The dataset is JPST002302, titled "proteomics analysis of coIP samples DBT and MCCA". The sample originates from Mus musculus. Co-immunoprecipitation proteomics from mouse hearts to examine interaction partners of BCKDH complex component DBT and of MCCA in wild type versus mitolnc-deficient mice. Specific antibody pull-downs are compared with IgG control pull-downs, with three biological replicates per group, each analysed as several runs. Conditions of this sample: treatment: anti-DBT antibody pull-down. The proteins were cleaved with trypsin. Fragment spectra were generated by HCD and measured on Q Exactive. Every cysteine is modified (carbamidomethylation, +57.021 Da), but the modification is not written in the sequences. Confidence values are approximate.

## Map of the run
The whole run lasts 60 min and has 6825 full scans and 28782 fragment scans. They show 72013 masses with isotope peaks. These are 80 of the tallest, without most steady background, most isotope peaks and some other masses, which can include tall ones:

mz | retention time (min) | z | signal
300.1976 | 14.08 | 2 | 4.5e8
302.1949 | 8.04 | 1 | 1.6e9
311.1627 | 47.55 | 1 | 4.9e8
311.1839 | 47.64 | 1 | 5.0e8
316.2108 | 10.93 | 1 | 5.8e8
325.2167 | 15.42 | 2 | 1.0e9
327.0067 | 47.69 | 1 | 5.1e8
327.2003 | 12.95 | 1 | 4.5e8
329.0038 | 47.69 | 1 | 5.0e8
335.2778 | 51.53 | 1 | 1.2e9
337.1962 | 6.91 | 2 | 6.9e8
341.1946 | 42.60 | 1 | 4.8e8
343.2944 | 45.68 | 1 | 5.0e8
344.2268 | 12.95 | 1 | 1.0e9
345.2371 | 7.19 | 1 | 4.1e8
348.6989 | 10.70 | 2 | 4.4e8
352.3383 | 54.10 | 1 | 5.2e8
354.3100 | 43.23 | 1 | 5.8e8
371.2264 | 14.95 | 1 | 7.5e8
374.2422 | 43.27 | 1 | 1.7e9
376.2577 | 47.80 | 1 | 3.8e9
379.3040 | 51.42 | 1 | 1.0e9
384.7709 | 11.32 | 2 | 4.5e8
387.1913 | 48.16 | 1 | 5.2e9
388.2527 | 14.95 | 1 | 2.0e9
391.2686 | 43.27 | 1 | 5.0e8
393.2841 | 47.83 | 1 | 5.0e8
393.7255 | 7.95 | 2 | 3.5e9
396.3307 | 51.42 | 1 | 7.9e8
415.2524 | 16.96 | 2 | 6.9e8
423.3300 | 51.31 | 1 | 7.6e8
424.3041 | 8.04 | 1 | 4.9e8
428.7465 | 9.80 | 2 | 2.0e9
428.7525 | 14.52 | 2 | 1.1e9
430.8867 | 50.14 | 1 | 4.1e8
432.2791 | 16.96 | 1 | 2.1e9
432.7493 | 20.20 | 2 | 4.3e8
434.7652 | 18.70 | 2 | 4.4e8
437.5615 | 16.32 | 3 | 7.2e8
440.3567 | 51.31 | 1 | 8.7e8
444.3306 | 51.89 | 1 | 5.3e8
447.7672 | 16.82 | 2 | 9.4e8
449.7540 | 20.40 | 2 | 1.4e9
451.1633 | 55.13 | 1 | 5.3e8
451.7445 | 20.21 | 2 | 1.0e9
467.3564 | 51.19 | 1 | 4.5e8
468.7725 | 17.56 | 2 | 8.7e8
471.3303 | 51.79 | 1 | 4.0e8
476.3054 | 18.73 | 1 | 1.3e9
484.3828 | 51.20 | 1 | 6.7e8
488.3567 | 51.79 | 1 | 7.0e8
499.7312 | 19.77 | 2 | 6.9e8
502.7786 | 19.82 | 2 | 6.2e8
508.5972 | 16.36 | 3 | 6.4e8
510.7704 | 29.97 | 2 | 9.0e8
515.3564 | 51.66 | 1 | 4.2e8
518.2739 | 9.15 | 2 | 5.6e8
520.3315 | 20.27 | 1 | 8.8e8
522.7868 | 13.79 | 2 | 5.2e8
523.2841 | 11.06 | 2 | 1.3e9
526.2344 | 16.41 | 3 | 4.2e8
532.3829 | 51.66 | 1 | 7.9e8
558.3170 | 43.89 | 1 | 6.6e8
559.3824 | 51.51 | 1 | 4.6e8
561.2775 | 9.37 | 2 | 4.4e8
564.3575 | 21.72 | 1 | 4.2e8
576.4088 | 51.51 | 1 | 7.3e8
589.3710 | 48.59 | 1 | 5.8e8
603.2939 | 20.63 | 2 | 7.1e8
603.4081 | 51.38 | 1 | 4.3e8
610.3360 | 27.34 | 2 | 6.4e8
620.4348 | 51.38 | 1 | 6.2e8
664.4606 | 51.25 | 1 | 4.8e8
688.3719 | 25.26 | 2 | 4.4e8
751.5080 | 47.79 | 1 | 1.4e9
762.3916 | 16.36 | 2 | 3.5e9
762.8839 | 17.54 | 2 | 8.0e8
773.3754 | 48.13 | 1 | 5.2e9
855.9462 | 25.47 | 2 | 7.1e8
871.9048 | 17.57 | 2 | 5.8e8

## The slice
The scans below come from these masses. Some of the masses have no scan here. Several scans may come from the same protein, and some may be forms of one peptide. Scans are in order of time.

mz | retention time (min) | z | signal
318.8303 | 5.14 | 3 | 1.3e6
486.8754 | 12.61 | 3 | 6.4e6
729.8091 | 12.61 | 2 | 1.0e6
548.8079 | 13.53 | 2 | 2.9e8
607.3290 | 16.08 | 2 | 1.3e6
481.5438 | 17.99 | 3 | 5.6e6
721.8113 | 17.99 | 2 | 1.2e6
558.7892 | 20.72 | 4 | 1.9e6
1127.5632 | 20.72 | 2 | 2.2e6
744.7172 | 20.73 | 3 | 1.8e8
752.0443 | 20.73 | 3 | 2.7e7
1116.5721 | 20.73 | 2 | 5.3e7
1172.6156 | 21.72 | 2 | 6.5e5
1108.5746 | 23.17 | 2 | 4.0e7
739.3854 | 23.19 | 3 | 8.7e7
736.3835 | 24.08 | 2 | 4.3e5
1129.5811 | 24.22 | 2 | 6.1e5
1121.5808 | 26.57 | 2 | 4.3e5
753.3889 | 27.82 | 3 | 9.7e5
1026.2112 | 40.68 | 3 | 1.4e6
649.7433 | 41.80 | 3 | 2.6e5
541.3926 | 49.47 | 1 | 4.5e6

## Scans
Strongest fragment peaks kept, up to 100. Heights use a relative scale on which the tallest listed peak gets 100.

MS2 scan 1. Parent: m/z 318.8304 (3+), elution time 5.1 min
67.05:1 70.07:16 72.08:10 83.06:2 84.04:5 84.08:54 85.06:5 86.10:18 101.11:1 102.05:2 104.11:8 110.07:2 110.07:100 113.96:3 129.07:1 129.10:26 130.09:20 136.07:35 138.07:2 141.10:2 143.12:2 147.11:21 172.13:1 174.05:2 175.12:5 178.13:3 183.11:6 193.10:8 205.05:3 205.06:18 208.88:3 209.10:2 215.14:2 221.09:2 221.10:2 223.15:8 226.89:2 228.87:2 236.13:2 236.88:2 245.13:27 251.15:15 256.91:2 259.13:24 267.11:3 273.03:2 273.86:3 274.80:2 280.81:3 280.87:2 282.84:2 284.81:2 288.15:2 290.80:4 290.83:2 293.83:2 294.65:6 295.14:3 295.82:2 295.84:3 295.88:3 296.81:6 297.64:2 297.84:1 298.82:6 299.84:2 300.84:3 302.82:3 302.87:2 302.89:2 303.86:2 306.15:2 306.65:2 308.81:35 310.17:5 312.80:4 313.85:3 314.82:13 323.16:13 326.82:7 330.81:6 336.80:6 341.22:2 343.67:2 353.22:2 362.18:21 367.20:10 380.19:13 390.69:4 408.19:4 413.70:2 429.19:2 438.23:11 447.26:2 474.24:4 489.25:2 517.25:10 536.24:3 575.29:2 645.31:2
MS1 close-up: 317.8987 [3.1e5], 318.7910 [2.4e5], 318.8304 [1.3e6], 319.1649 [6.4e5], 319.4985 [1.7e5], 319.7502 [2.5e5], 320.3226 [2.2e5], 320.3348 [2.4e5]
Fragment annotation:
ion	m/z
y1 +K	147.11
y2 +Y	310.17
y3 +G	367.20
y4 +A	438.23
y5 +H	575.29
y5^2	288.15
b2 +HL	251.15
b3 +E	380.19
b4 +H	517.25
b4^2	259.13
b5^2 +A	294.65
b6 +G	645.31
b6^2	323.16
y1-H2O	129.10
y1-NH3	130.09
y6-H2O^2	343.67
b3-H2O	362.18
a2	223.15
a4	489.25
int. AG	129.07
int. GY-CO	193.10
int. HA	209.10
int. GY	221.09
int. EH	267.11
int. HAGY	429.19
immonium E-H2O	84.04
immonium K-NH3	84.08
immonium L/I	86.10
immonium K	101.11
immonium E	102.05
immonium H	110.07
immonium Y	136.07
Ranking:
#1 HLEHAGYK	very high, 99%
Source protein: Phosphomannomutase 2 (Pmm2, Q9Z2M7)

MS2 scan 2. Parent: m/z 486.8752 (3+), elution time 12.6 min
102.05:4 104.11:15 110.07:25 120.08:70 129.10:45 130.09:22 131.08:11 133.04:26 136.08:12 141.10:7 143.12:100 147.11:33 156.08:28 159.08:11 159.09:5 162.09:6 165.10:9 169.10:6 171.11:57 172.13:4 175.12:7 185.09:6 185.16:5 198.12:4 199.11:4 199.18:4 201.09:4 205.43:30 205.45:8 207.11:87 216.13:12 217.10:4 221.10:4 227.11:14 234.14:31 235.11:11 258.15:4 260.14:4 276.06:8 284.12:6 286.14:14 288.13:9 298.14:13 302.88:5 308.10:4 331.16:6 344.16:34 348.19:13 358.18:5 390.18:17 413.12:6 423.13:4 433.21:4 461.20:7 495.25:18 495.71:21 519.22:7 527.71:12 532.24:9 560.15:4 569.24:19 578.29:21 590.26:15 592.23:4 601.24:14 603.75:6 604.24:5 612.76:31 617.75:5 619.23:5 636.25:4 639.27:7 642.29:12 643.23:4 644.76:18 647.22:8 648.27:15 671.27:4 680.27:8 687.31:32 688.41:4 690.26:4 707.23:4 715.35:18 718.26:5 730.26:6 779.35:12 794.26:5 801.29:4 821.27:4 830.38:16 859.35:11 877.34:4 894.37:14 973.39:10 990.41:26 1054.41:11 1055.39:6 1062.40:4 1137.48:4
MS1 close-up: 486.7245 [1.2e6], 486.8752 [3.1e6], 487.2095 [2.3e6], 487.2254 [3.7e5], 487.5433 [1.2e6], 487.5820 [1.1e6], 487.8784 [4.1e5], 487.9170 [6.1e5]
Fragment annotation:
ion	m/z
y1 +K	147.11
y2 +S	234.14
y3 +N	348.19
y4 +F	495.25
y5 +M[Oxidation]	642.29
y6 +H	779.35
y6^2	390.18
y7 +D	894.37
y8 +C	1054.41
y8^2	527.71
y9^2 +F	601.24
y10^2 +S	644.76
b2 +VA	171.11
b3 +S	258.15
b6 +FCD	680.27
y1-H2O	129.10
y1-NH3	130.09
y2-H2O	216.13
y3-NH3	331.16
y5-CH4SO	578.29
y6-CH4SO	715.35
y6-CH4SO^2	358.18
y7-CH4SO	830.38
y8-CH4SO	990.41
y8-CH4SO^2	495.71
y9-CH4SO^2	569.24
y9-H2O^2	592.23
y10-CH4SO^2	612.76
y10-NH3^2	636.25
y11-H2O^2	671.27
a2	143.12
int. CDH	413.12
int. FCD	423.13
int. CDHM[Oxidation]	560.15
immonium H	110.07
immonium F	120.08
immonium C(cam)	133.04
Ranking:
#1 VASFCDHM[Oxidation]FNSK	very high, 99%
Source protein: Complement C1q subcomponent subunit C (C1qc, Q02105)

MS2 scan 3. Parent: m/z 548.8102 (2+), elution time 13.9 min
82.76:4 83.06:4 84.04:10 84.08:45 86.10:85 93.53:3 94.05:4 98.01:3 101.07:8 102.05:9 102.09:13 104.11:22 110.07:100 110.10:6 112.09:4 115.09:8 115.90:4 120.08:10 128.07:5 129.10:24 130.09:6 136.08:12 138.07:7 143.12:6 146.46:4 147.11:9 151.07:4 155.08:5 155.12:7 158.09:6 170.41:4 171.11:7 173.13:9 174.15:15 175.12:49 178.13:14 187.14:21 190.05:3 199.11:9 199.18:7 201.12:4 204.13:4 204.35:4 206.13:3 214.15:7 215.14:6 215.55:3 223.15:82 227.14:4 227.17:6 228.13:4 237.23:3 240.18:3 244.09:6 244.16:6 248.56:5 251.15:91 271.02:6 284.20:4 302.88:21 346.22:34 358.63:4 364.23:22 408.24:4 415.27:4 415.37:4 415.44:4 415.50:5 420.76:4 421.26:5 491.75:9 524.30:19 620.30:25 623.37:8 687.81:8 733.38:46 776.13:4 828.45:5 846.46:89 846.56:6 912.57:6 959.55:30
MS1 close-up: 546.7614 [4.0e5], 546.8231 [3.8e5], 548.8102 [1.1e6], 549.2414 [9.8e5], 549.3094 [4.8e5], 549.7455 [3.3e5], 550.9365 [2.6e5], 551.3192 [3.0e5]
Fragment annotation:
ion	m/z
y1 +R	175.12
y6	620.30
y7 +I	733.38
y8 +I	846.46
y9 +L	959.55
b2 +HL	251.15
b3 +I	364.23
y1-NH3	158.09
y8-H2O	828.45
b3-H2O	346.22
a2	223.15
int. IG-CO	143.12
int. IG	171.11
int. LI-CO	199.18
int. LI	227.17
int. IIG	284.20
immonium L/I	86.10
immonium H	110.07
immonium R-NH3	112.09
Ranking:
#1 HLIIGVSSDR	moderate, 75%
Source protein: ATP synthase F(1) complex subunit gamma, mitochondrial (Atp5f1c, Q91VR2), if the peptide is right

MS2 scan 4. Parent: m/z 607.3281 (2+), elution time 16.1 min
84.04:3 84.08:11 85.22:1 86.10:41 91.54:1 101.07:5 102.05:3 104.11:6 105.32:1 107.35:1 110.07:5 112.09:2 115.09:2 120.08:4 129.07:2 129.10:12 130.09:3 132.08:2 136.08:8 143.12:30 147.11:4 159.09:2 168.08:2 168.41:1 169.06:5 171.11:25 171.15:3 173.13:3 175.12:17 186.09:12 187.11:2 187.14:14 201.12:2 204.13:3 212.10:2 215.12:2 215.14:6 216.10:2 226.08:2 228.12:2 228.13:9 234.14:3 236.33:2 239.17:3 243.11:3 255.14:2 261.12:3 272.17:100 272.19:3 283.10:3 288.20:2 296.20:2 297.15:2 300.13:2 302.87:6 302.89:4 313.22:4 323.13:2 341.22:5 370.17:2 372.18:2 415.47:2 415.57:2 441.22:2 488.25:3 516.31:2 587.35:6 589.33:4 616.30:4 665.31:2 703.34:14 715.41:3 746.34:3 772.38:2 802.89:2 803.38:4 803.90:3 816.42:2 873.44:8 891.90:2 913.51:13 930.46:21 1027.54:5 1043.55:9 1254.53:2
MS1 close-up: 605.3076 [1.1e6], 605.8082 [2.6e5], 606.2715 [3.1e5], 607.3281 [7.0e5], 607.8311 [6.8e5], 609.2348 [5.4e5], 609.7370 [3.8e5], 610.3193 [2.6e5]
Fragment annotation:
ion	m/z
y1 +R	175.12
y2 +P	272.17
y4 +TD	488.25
y5 +Q	616.30
y6 +S	703.34
y7 +L	816.42
y8 +G	873.44
y9 +G	930.46
y10 +L	1043.55
b2 +AV	171.11
b4 +LG	341.22
y2-NH3	255.14
y3-NH3	370.17
a2	143.12
a4	313.22
int. LS-CO	173.13
int. LS	201.12
int. SQ	216.10
int. LGG	228.13
immonium Q-NH3	84.04
immonium L/I	86.10
immonium Q	101.07
immonium R-NH3	112.09
Ranking:
#1 AVLGGLSQTDPR	very high, 99%
Source protein: Protein phosphatase PTC7 homolog (Pptc7, Q6NVE9)

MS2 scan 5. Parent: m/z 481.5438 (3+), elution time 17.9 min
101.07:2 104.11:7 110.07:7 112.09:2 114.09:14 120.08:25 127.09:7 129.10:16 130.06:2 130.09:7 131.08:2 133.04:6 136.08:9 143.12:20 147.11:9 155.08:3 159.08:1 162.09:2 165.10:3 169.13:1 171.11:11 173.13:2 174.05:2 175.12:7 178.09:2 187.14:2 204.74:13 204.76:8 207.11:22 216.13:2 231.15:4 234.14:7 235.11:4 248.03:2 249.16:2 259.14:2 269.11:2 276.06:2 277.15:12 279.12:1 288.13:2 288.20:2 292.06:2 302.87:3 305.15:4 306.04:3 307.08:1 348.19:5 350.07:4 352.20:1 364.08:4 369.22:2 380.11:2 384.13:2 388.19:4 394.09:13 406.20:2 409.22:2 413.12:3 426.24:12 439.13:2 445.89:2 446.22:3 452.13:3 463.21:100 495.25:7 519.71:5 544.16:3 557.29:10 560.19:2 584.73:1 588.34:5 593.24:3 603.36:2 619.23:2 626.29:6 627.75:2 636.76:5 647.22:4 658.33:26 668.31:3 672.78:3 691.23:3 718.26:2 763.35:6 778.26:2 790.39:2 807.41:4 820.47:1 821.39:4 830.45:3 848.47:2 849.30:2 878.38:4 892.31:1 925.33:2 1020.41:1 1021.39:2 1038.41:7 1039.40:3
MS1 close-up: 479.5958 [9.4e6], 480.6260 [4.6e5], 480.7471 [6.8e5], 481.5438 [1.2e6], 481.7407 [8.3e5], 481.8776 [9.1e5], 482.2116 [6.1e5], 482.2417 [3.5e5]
Relative to scan 2, this peptide measures about 15.99 Da lighter. Recurring here: scan 2's b2, y1, y2, y3 and y4. Shifted by that mass, divided by the ion's charge: scan 2's y5 to 626.29, y6 to 763.35, y7 to 878.38, y8 to 1038.41, y8^2 to 519.71.
Fragment annotation:
ion	m/z
y1 +K	147.11
y2 +S	234.14
y3 +N	348.19
y4 +F	495.25
y5 +M	626.29
y6 +H	763.35
y7 +D	878.38
y8 +C	1038.41
y8^2	519.71
y9^2 +F	593.24
y10^2 +S	636.76
b2 +VA	171.11
y1-H2O	129.10
y1-NH3	130.09
y2-H2O	216.13
y8-H2O	1020.41
y8-NH3	1021.39
y9-NH3^2	584.73
y10-H2O^2	627.75
a2	143.12
int. DHM	384.13
int. CDH	413.12
int. CDHM	544.16
int. FCDH	560.19
immonium H	110.07
immonium F	120.08
immonium C(cam)	133.04
Ranking:
#1 VASFCDHMFNSK	very high, 99%
Source protein: Complement C1q subcomponent subunit C (C1qc, Q02105)

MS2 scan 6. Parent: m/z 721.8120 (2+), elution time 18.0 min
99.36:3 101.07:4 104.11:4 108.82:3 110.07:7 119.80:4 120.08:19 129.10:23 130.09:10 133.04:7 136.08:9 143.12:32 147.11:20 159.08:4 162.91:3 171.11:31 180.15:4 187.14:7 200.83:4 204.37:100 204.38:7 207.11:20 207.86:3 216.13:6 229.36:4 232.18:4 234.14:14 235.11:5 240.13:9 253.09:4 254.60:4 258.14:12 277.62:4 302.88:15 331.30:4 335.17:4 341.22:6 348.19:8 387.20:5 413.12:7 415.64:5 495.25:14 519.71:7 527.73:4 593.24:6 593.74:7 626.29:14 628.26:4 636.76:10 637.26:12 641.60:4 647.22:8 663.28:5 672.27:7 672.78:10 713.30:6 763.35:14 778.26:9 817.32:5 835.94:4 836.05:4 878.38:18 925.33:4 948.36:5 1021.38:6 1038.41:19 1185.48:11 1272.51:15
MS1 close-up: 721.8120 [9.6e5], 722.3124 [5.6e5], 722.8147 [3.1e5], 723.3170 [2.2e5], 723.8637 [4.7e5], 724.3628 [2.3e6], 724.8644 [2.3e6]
Same neutral mass as scan 5, in a different charge state and at about the same time. The peaks in common include scan 5's y4, y5, y6, y7, y8, y8^2, y9^2 and y10^2.
Fragment annotation:
ion	m/z
y1 +K	147.11
y2 +S	234.14
y3 +N	348.19
y4 +F	495.25
y5 +M	626.29
y6 +H	763.35
y7 +D	878.38
y8 +C	1038.41
y8^2	519.71
y9 +F	1185.48
y9^2	593.24
y10 +S	1272.51
y10^2	636.76
y11^2 +A	672.27
b2 +VA	171.11
b3 +S	258.14
b7	817.32
b8 +M	948.36
y1-H2O	129.10
y1-NH3	130.09
y2-H2O	216.13
y8-NH3	1021.38
y11-H2O^2	663.28
b3-H2O	240.13
b4-H2O	387.20
a2	143.12
precursor-NH3^2	713.30
int. AS	159.08
int. SF-CO	207.11
int. SF	235.11
int. DH	253.09
int. CDH	413.12
immonium H	110.07
immonium F	120.08
immonium C(cam)	133.04
y9^2 iso1	593.74
y10^2 iso1	637.26
y11^2 iso1	672.78
Ranking:
#1 VASFCDHMFNSK	very high, 99%
Source protein: Complement C1q subcomponent subunit C (C1qc, Q02105)

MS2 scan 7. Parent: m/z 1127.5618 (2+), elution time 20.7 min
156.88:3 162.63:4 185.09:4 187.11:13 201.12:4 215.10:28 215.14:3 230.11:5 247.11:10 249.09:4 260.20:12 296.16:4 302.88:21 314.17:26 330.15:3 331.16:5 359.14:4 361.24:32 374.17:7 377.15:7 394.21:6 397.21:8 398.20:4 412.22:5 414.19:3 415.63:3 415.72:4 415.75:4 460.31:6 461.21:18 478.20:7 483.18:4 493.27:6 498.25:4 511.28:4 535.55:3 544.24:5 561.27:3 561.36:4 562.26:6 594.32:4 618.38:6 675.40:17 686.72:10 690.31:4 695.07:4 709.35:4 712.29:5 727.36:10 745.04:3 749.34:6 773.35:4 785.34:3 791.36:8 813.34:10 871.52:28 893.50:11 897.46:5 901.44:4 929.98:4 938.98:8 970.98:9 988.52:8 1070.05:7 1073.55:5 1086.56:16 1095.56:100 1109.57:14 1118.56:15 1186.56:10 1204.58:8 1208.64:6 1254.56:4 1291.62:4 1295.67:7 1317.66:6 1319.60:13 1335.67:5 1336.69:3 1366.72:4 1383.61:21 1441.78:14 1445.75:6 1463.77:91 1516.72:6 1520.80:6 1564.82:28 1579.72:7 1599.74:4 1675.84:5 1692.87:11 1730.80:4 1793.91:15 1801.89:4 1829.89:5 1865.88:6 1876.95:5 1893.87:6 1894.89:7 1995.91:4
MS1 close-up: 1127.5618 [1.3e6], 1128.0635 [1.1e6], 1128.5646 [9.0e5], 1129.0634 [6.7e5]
Fragment annotation:
ion	m/z
y2 +IK	260.20
y3 +T	361.24
y4 +V	460.31
y5 +T	561.36
y6 +G	618.38
y7 +G	675.40
y9 +PV	871.52
y11 +SE[Cation:Na]	1109.57
y12 +V	1208.64
y13 +S	1295.67
y14 +A	1366.72
y15 +P	1463.77
y16 +T	1564.82
y17 +Q	1692.87
y18 +T	1793.91
y18^2	897.46
y19^2 +M[Oxidation]	970.98
y21^2 +VV	1070.05
b2 +DV	215.10
b3 +V	314.17
b4 +M[Oxidation]	461.21
b5 +T	562.26
b6 +Q	690.31
b7 +T	791.36
b13	1383.61
b15 +PV	1579.72
b19	1893.87
y15-H2O	1445.75
y17-NH3	1675.84
y19-CH4SO	1876.95
y19-CH4SO^2	938.98
b3-H2O	296.16
b4-CH4SO	397.21
b5-CH4SO	498.25
b5-H2O	544.24
b7-CH4SO	727.36
b7-H2O	773.35
b13-CH4SO	1319.60
b19-CH4SO	1829.89
a2	187.11
a19	1865.88
precursor-CH4SO^2	1095.56
precursor-H2O^2	1118.56
int. TV	201.12
int. TI	215.14
int. TQ	230.11
int. VM[Oxidation]	247.11
int. M[Oxidation]T	249.09
int. TQT	331.16
int. M[Oxidation]TQ-H2O	359.14
int. M[Oxidation]TQ	377.15
int. QTPA	398.20
int. PVGGT	412.22
int. M[Oxidation]TQT	478.20
int. PVGGTV	511.28
Ranking:
#1 DVVM[Oxidation]TQTPASVSEPVGGTVTIK, carrying a sodium ion in place of a proton (+21.982 Da) at an undetermined site	high, 90%

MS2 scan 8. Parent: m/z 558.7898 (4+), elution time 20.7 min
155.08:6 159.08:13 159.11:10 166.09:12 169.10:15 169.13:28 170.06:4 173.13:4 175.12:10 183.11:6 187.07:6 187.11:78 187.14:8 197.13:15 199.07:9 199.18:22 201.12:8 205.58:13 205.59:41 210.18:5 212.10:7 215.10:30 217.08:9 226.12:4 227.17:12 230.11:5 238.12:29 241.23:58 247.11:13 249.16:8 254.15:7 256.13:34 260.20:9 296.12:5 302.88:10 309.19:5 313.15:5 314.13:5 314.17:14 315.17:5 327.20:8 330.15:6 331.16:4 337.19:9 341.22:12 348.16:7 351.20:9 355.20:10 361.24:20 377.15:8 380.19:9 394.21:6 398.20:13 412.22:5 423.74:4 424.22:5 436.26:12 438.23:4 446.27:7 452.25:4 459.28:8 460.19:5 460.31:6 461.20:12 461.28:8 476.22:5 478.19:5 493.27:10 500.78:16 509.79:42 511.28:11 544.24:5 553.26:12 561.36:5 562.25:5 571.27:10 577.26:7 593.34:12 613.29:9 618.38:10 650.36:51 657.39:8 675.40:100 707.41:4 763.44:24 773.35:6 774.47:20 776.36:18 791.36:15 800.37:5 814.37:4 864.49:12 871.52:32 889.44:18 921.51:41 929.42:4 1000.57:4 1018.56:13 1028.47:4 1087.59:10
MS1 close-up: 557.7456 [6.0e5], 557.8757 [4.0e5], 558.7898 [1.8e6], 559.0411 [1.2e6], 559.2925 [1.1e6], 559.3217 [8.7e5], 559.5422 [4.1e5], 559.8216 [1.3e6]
Against scan 7, the neutral mass is about 21.98 Da lighter. Recurring here: that scan's b7, y2, y3, y4, y5, y6, y7 and y9. Moved by the same mass: scan 7's y11 to 1087.59.
Fragment annotation:
ion	m/z
y2 +IK	260.20
y3 +T	361.24
y4 +V	460.31
y5 +T	561.36
y6 +G	618.38
y7 +G	675.40
y8 +V	774.47
y9 +P	871.52
y9^2	436.26
y10 +E	1000.57
y10^2	500.78
y11 +S	1087.59
b2 +DV	215.10
b3 +V	314.17
b4 +M[Oxidation]	461.20
b5 +T	562.25
b7 +QT	791.36
y7-H2O	657.39
b5-H2O	544.24
b7-H2O	773.35
b10-H2O	1028.47
a2	187.11
int. PAS-H2O	238.12
int. PVG	254.15
int. PAS	256.13
int. SEP-H2O	296.12
int. TQT-H2O	313.15
int. SEP	314.13
int. VGGT	315.17
int. VM[Oxidation]T-H2O	330.15
int. TQT	331.16
int. VM[Oxidation]T	348.16
int. PASV	355.20
int. M[Oxidation]TQ	377.15
int. QTPA	398.20
int. PVGGT	412.22
int. VM[Oxidation]TQ	476.22
int. M[Oxidation]TQT	478.19
int. PVGGTV	511.28
int. PASVSE	571.27
Ranking:
#1 DVVM[Oxidation]TQTPASVSEPVGGTVTIK	very high, 99%

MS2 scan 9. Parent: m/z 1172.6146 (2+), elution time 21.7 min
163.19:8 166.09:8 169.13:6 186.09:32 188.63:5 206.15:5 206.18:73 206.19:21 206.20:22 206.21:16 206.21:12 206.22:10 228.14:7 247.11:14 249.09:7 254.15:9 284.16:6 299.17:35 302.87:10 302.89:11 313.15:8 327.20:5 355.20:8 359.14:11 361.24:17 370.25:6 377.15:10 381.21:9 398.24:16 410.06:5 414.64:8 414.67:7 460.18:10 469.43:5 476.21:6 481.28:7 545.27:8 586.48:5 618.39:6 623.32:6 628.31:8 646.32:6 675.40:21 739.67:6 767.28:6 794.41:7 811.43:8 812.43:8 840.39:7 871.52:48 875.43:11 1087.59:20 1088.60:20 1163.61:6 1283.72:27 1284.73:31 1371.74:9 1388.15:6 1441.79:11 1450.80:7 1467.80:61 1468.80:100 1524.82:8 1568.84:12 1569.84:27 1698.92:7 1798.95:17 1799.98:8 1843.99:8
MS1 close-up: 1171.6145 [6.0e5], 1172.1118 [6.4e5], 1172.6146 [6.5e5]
Fragment annotation: -
Ranking: no confident match

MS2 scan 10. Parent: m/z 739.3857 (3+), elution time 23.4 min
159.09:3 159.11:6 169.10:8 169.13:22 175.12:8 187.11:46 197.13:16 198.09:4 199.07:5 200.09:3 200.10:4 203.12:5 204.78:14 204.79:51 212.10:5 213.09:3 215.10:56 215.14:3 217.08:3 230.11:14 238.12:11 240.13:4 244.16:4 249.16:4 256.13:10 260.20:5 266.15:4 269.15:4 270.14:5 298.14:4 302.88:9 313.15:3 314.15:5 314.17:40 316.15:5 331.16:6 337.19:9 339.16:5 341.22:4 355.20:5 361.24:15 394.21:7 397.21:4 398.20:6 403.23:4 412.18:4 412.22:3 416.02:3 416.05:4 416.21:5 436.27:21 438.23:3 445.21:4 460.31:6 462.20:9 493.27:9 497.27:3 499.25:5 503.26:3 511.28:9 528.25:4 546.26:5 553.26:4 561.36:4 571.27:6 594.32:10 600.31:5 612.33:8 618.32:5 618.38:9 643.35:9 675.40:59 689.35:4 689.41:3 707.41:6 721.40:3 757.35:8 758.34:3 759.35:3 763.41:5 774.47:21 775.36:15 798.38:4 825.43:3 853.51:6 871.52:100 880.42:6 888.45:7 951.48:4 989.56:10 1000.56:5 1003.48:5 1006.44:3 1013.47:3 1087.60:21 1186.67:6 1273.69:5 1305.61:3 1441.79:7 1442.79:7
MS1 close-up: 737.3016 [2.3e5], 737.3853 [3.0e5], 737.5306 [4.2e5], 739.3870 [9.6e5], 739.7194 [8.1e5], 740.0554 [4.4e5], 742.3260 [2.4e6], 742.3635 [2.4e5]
Relative to scan 8, the neutral mass is about 15.99 Da lighter. Recurring here: that scan's y5, y6, y7, y8, y9, y9^2, y10 and y11. Shifted by that mass: scan 8's b4 to 445.21, b5 to 546.26, b7 to 775.36.
Fragment annotation:
ion	m/z
y2 +IK	260.20
y3 +T	361.24
y4 +V	460.31
y5 +T	561.36
y6 +G	618.38
y7 +G	675.40
y8 +V	774.47
y9 +P	871.52
y9^2	436.27
y10 +E	1000.56
y11 +S	1087.60
y12 +V	1186.67
y13 +S	1273.69
y15 +PA	1441.79
y15^2	721.40
b2 +DV	215.10
b3 +V	314.17
b4 +M	445.21
b5 +T	546.26
b7 +QT	775.36
y9-H2O	853.51
y16-NH3^2	763.41
b5-H2O	528.25
b7-H2O	757.35
b7-NH3	758.34
a2	187.11
int. PA	169.10
int. PV-CO	169.13
int. PV	197.13
int. SE-H2O	199.07
int. TQ-H2O	212.10
int. TI	215.14
int. SE	217.08
int. TQ	230.11
int. PAS-H2O	238.12
int. PAS	256.13
int. TPA	270.14
int. VSE-H2O	298.14
int. TQT-H2O	313.15
int. VSE	316.15
int. TQT	331.16
int. PASV	355.20
int. QTPA	398.20
int. PVGGT	412.22
int. MTQT	462.20
int. PVGGTV	511.28
int. PASVSE	571.27
y15 iso1	1442.79
Ranking:
#1 DVVMTQTPASVSEPVGGTVTIK	very high, 99%

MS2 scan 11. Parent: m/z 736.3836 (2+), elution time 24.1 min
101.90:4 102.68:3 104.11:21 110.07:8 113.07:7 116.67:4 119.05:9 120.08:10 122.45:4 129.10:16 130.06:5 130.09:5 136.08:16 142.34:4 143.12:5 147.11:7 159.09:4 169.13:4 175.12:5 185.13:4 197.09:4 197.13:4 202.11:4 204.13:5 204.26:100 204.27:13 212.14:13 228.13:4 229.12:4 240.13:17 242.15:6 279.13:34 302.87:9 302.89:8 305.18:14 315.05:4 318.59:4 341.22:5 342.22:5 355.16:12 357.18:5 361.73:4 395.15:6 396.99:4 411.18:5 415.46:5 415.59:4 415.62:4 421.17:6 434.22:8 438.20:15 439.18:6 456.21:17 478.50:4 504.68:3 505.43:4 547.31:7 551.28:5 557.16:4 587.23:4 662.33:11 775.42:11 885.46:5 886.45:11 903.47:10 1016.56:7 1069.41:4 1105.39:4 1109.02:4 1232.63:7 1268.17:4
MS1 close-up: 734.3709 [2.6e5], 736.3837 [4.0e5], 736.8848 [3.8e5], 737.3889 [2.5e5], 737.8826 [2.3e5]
Fragment annotation:
ion	m/z
y1 +K	147.11
y2 +G	204.13
y3 +T	305.18
y4 +E	434.22
y5 +L	547.31
y6 +D	662.33
y7 +I	775.42
y8 +Q	903.47
y9 +I	1016.56
y11 +DT	1232.63
b2 +[Delta:H(2)C(2)]-VN	240.13
b3 +D	355.16
b4 +T	456.21
y1-H2O	129.10
y1-NH3	130.09
y8-H2O	885.46
y8-NH3	886.45
b4-H2O	438.20
b4-NH3	439.18
b5-H2O	551.28
a2	212.14
int. QID	357.18
Ranking:
#1 [Delta:H(2)C(2)]-VNDTIQIDLETGK	high, 90%
Source protein: Small ribosomal subunit protein eS4 (Rps4x, P62702)

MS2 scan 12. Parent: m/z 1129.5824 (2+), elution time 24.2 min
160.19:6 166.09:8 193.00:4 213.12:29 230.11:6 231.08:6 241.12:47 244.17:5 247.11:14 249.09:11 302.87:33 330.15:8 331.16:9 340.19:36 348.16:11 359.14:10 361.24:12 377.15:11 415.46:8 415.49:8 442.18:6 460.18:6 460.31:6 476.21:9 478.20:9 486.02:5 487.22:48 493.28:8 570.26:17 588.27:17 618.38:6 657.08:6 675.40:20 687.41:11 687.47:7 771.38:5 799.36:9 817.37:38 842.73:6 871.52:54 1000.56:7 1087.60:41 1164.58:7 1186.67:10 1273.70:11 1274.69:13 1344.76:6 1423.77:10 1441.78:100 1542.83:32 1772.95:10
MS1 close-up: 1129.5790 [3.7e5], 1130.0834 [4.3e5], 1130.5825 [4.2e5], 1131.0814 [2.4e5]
Compared with scan 10, the neutral mass is about 42.01 Da heavier. Shared peaks include that scan's y6, y7, y9, y10, y11, y12, y13 and y15. Moved by the same mass: that scan's b4 to 487.22, b5 to 588.27, b7 to 817.37.
Fragment annotation:
ion	m/z
y3 +TIK	361.24
y4 +V	460.31
y6 +GT	618.38
y7 +G	675.40
y9 +PV	871.52
y10 +E	1000.56
y11 +S	1087.60
y12 +V	1186.67
y13 +S	1273.70
y15 +PA	1441.78
y16 +T	1542.83
b4	487.22
b5 +T	588.27
b7 +QT	817.37
y15-H2O	1423.77
b5-H2O	570.26
b7-H2O	799.36
int. TQ	230.11
int. TQT	331.16
y13 iso1	1274.69
Ranking:
#1 [Acetyl]-DVVMTQTPASVSEPVGGTVTIK	very high, 99%

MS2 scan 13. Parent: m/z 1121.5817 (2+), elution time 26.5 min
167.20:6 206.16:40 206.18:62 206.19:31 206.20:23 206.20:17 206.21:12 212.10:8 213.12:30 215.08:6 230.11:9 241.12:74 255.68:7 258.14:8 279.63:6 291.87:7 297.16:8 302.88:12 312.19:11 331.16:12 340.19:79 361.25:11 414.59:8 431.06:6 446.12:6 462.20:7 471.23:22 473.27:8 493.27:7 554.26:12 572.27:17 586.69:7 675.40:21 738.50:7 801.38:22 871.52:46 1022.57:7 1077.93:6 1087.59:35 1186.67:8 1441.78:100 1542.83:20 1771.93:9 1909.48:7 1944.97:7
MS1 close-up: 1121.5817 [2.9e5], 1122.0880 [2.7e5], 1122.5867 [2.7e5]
Compared with scan 10, the neutral mass is about 26.01 Da heavier. The peaks in common include that scan's y3, y7, y9, y11, y12 and y15. Moved by the same mass: that scan's b2 to 241.12, b3 to 340.19, b4 to 471.23, b5 to 572.27, b7 to 801.38.
Fragment annotation:
ion	m/z
y3 +TIK	361.25
y7	675.40
y9 +PV	871.52
y11 +SE	1087.59
y12 +V	1186.67
y15 +PAS	1441.78
y16 +T	1542.83
y18 +TQ	1771.93
b2 +[Delta:H(2)C(2)]-DV	241.12
b3 +V	340.19
b4 +M	471.23
b5 +T	572.27
b7 +QT	801.38
b5-H2O	554.26
a2	213.12
a3	312.19
int. TQ-H2O	212.10
int. TQ	230.11
int. ASV	258.14
int. TQT	331.16
int. MTQT	462.20
Ranking:
#1 [Delta:H(2)C(2)]-DVVMTQTPASVSEPVGGTVTIK	high, 90%

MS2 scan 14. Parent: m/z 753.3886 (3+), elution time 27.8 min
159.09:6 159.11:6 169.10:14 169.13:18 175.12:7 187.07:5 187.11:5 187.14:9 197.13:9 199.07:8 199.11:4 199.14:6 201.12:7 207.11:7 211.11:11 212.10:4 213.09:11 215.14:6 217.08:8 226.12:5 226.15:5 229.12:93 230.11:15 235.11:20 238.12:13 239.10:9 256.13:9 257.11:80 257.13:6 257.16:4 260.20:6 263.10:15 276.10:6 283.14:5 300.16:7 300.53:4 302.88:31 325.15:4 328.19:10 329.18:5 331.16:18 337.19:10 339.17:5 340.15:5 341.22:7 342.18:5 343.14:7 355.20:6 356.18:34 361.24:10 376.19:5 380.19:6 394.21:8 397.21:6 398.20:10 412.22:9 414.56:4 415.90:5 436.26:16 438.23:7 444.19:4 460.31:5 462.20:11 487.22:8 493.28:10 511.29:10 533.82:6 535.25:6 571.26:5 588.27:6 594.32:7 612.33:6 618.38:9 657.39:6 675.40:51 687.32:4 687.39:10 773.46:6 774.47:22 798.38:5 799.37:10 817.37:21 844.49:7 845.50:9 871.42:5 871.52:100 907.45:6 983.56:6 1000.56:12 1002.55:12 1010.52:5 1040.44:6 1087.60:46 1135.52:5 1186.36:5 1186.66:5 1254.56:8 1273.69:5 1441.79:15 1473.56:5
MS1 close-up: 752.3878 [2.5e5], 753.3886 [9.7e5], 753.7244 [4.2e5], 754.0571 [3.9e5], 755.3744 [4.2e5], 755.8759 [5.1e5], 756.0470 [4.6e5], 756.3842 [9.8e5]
The same neutral mass as scan 12, in a different charge state, but 4 min later. Recurring here: scan 12's y6, y7, y9, y10, y11, y12, y13 and y15.
Fragment annotation:
ion	m/z
y2 +IK	260.20
y3 +T	361.24
y4 +V	460.31
y6 +GT	618.38
y7 +G	675.40
y8 +V	774.47
y9 +P	871.52
y9^2	436.26
y10 +E	1000.56
y11 +S	1087.60
y12 +V	1186.66
y13 +S	1273.69
y15 +PA	1441.79
b2 +[Acetyl]-DV	257.11
b3 +V	356.18
b4 +M	487.22
b5 +T	588.27
b7 +QT	817.37
y7-H2O	657.39
b2-H2O	239.10
b7-H2O	799.37
a2	229.12
a3	328.19
int. SV-CO	159.11
int. PA	169.10
int. PV-CO	169.13
int. SV	187.11
int. TI-CO	187.14
int. PV	197.13
int. SE-H2O	199.07
int. TP	199.11
int. VV	199.14
int. TV	201.12
int. TQ-H2O	212.10
int. TI	215.14
int. SE	217.08
int. TQ	230.11
int. PAS-H2O	238.12
int. PAS	256.13
int. TQT	331.16
int. PASV	355.20
int. QTPA	398.20
int. PVGGT	412.22
int. MTQT	462.20
int. PVGGTV	511.29
Ranking:
#1 [Acetyl]-DVVMTQTPASVSEPVGGTVTIK	very high, 99%

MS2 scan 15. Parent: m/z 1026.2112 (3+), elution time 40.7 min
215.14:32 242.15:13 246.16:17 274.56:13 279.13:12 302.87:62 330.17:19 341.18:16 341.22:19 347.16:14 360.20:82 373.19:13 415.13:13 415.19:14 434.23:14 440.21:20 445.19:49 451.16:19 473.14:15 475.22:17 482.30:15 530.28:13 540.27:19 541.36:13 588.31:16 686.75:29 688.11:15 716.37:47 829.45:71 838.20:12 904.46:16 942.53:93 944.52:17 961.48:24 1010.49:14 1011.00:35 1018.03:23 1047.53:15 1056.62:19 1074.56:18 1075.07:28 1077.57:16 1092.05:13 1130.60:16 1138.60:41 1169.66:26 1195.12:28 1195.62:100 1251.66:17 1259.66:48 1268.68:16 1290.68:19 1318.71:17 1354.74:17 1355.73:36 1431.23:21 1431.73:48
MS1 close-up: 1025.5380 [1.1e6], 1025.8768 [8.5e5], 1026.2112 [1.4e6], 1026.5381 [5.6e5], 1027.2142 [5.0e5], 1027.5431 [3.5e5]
Fragment annotation:
ion	m/z
y2 +AR	246.16
y3 +N	360.20
y4 +D	475.22
y5 +I	588.31
y6 +Q	716.37
y7 +L	829.45
y9 +FT	1077.57
b2 +TI	215.14
y9-H2O^2	530.28
Ranking:
#1 TIEDLKSKIIIATQEN[Deamidated]AQFTLQIDNAR picked at isotope +2	low, 55%
#2 TIEDLKSKIIIATQ[Deamidated]ENAQFTLQIDNAR picked at isotope +2	very low, 15%
#3 TIEDLKSKIIIATQENAQ[Deamidated]FTLQIDNAR picked at isotope +2	very low, 15%
#4 TIEDLKSKIIIATQENAQFTLQIDNAR picked at isotope +3	very low, 5%
Deamidation and a 13C precursor both add about 1 Da.
Source protein: Keratin, type I cytoskeletal 16 (Krt16, Q9Z2K1) (or a close relative), a common contaminant

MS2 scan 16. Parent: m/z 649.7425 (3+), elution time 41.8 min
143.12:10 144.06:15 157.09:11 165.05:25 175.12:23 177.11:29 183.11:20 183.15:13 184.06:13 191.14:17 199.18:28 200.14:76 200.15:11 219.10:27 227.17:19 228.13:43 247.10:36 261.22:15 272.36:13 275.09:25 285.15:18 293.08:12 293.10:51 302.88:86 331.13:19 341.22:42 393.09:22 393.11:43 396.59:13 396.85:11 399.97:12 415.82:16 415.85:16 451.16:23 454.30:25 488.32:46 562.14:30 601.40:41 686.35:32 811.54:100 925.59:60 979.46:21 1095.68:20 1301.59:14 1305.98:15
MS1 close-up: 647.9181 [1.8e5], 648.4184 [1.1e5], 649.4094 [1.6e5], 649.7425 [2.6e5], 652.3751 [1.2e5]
Fragment annotation:
ion	m/z
y1 +R	175.12
y4 +SIL	488.32
y5 +L	601.40
y7 +PL	811.54
y8 +N	925.59
y10 +GI	1095.68
b2 +NL	228.13
b3 +I	341.22
b4 +L	454.30
a2	200.14
int. GIN	285.15
Ranking:
#1 NLILIAGGVGINPLLSILR picked at isotope +1	very high, 99%
Source protein: Oxidoreductase NAD-binding domain-containing protein 1 (Oxnad1, Q8VE38)

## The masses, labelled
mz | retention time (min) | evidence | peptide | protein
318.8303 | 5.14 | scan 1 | HLEHAGYK | Pmm2
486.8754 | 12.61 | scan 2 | VASFCDHM[Oxidation]FNSK | C1qc
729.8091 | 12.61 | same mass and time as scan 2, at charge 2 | VASFCDHM[Oxidation]FNSK | C1qc
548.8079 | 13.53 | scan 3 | HLIIGVSSDR (uncertain) | Atp5f1c, if the peptide is right
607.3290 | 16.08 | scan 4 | AVLGGLSQTDPR | Pptc7
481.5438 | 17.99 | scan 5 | VASFCDHMFNSK | C1qc
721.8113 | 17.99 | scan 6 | VASFCDHMFNSK | C1qc
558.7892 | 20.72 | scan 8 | DVVM[Oxidation]TQTPASVSEPVGGTVTIK | -
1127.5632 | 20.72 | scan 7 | DVVM[Oxidation]TQTPASVSEPVGGTVTIK with a sodium ion in place of a proton (+21.982 Da) (unlocalised) | -
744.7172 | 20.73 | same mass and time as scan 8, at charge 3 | DVVM[Oxidation]TQTPASVSEPVGGTVTIK | -
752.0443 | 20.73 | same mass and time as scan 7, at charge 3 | DVVM[Oxidation]TQTPASVSEPVGGTVTIK plus a sodium ion in place of a proton (+21.982 Da), site not determined | -
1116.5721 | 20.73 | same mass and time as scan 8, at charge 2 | DVVM[Oxidation]TQTPASVSEPVGGTVTIK | -
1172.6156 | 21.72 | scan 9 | not assigned | -
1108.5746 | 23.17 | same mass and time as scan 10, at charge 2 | DVVMTQTPASVSEPVGGTVTIK | -
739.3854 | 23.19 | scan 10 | DVVMTQTPASVSEPVGGTVTIK | -
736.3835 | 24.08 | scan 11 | [Delta:H(2)C(2)]-VNDTIQIDLETGK | Rps4x
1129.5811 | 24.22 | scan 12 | [Acetyl]-DVVMTQTPASVSEPVGGTVTIK | -
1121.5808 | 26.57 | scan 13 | [Delta:H(2)C(2)]-DVVMTQTPASVSEPVGGTVTIK | -
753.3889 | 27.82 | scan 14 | [Acetyl]-DVVMTQTPASVSEPVGGTVTIK | -
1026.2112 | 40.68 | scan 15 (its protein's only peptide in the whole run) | TIEDLKSKIIIATQEN[Deamidated]AQFTLQIDNAR picked at isotope +2 (uncertain) | Krt16 (or a close relative), a contaminant (rests on one peptide)
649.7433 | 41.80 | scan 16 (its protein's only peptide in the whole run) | NLILIAGGVGINPLLSILR picked at isotope +1 | Oxnad1 (rests on one peptide)
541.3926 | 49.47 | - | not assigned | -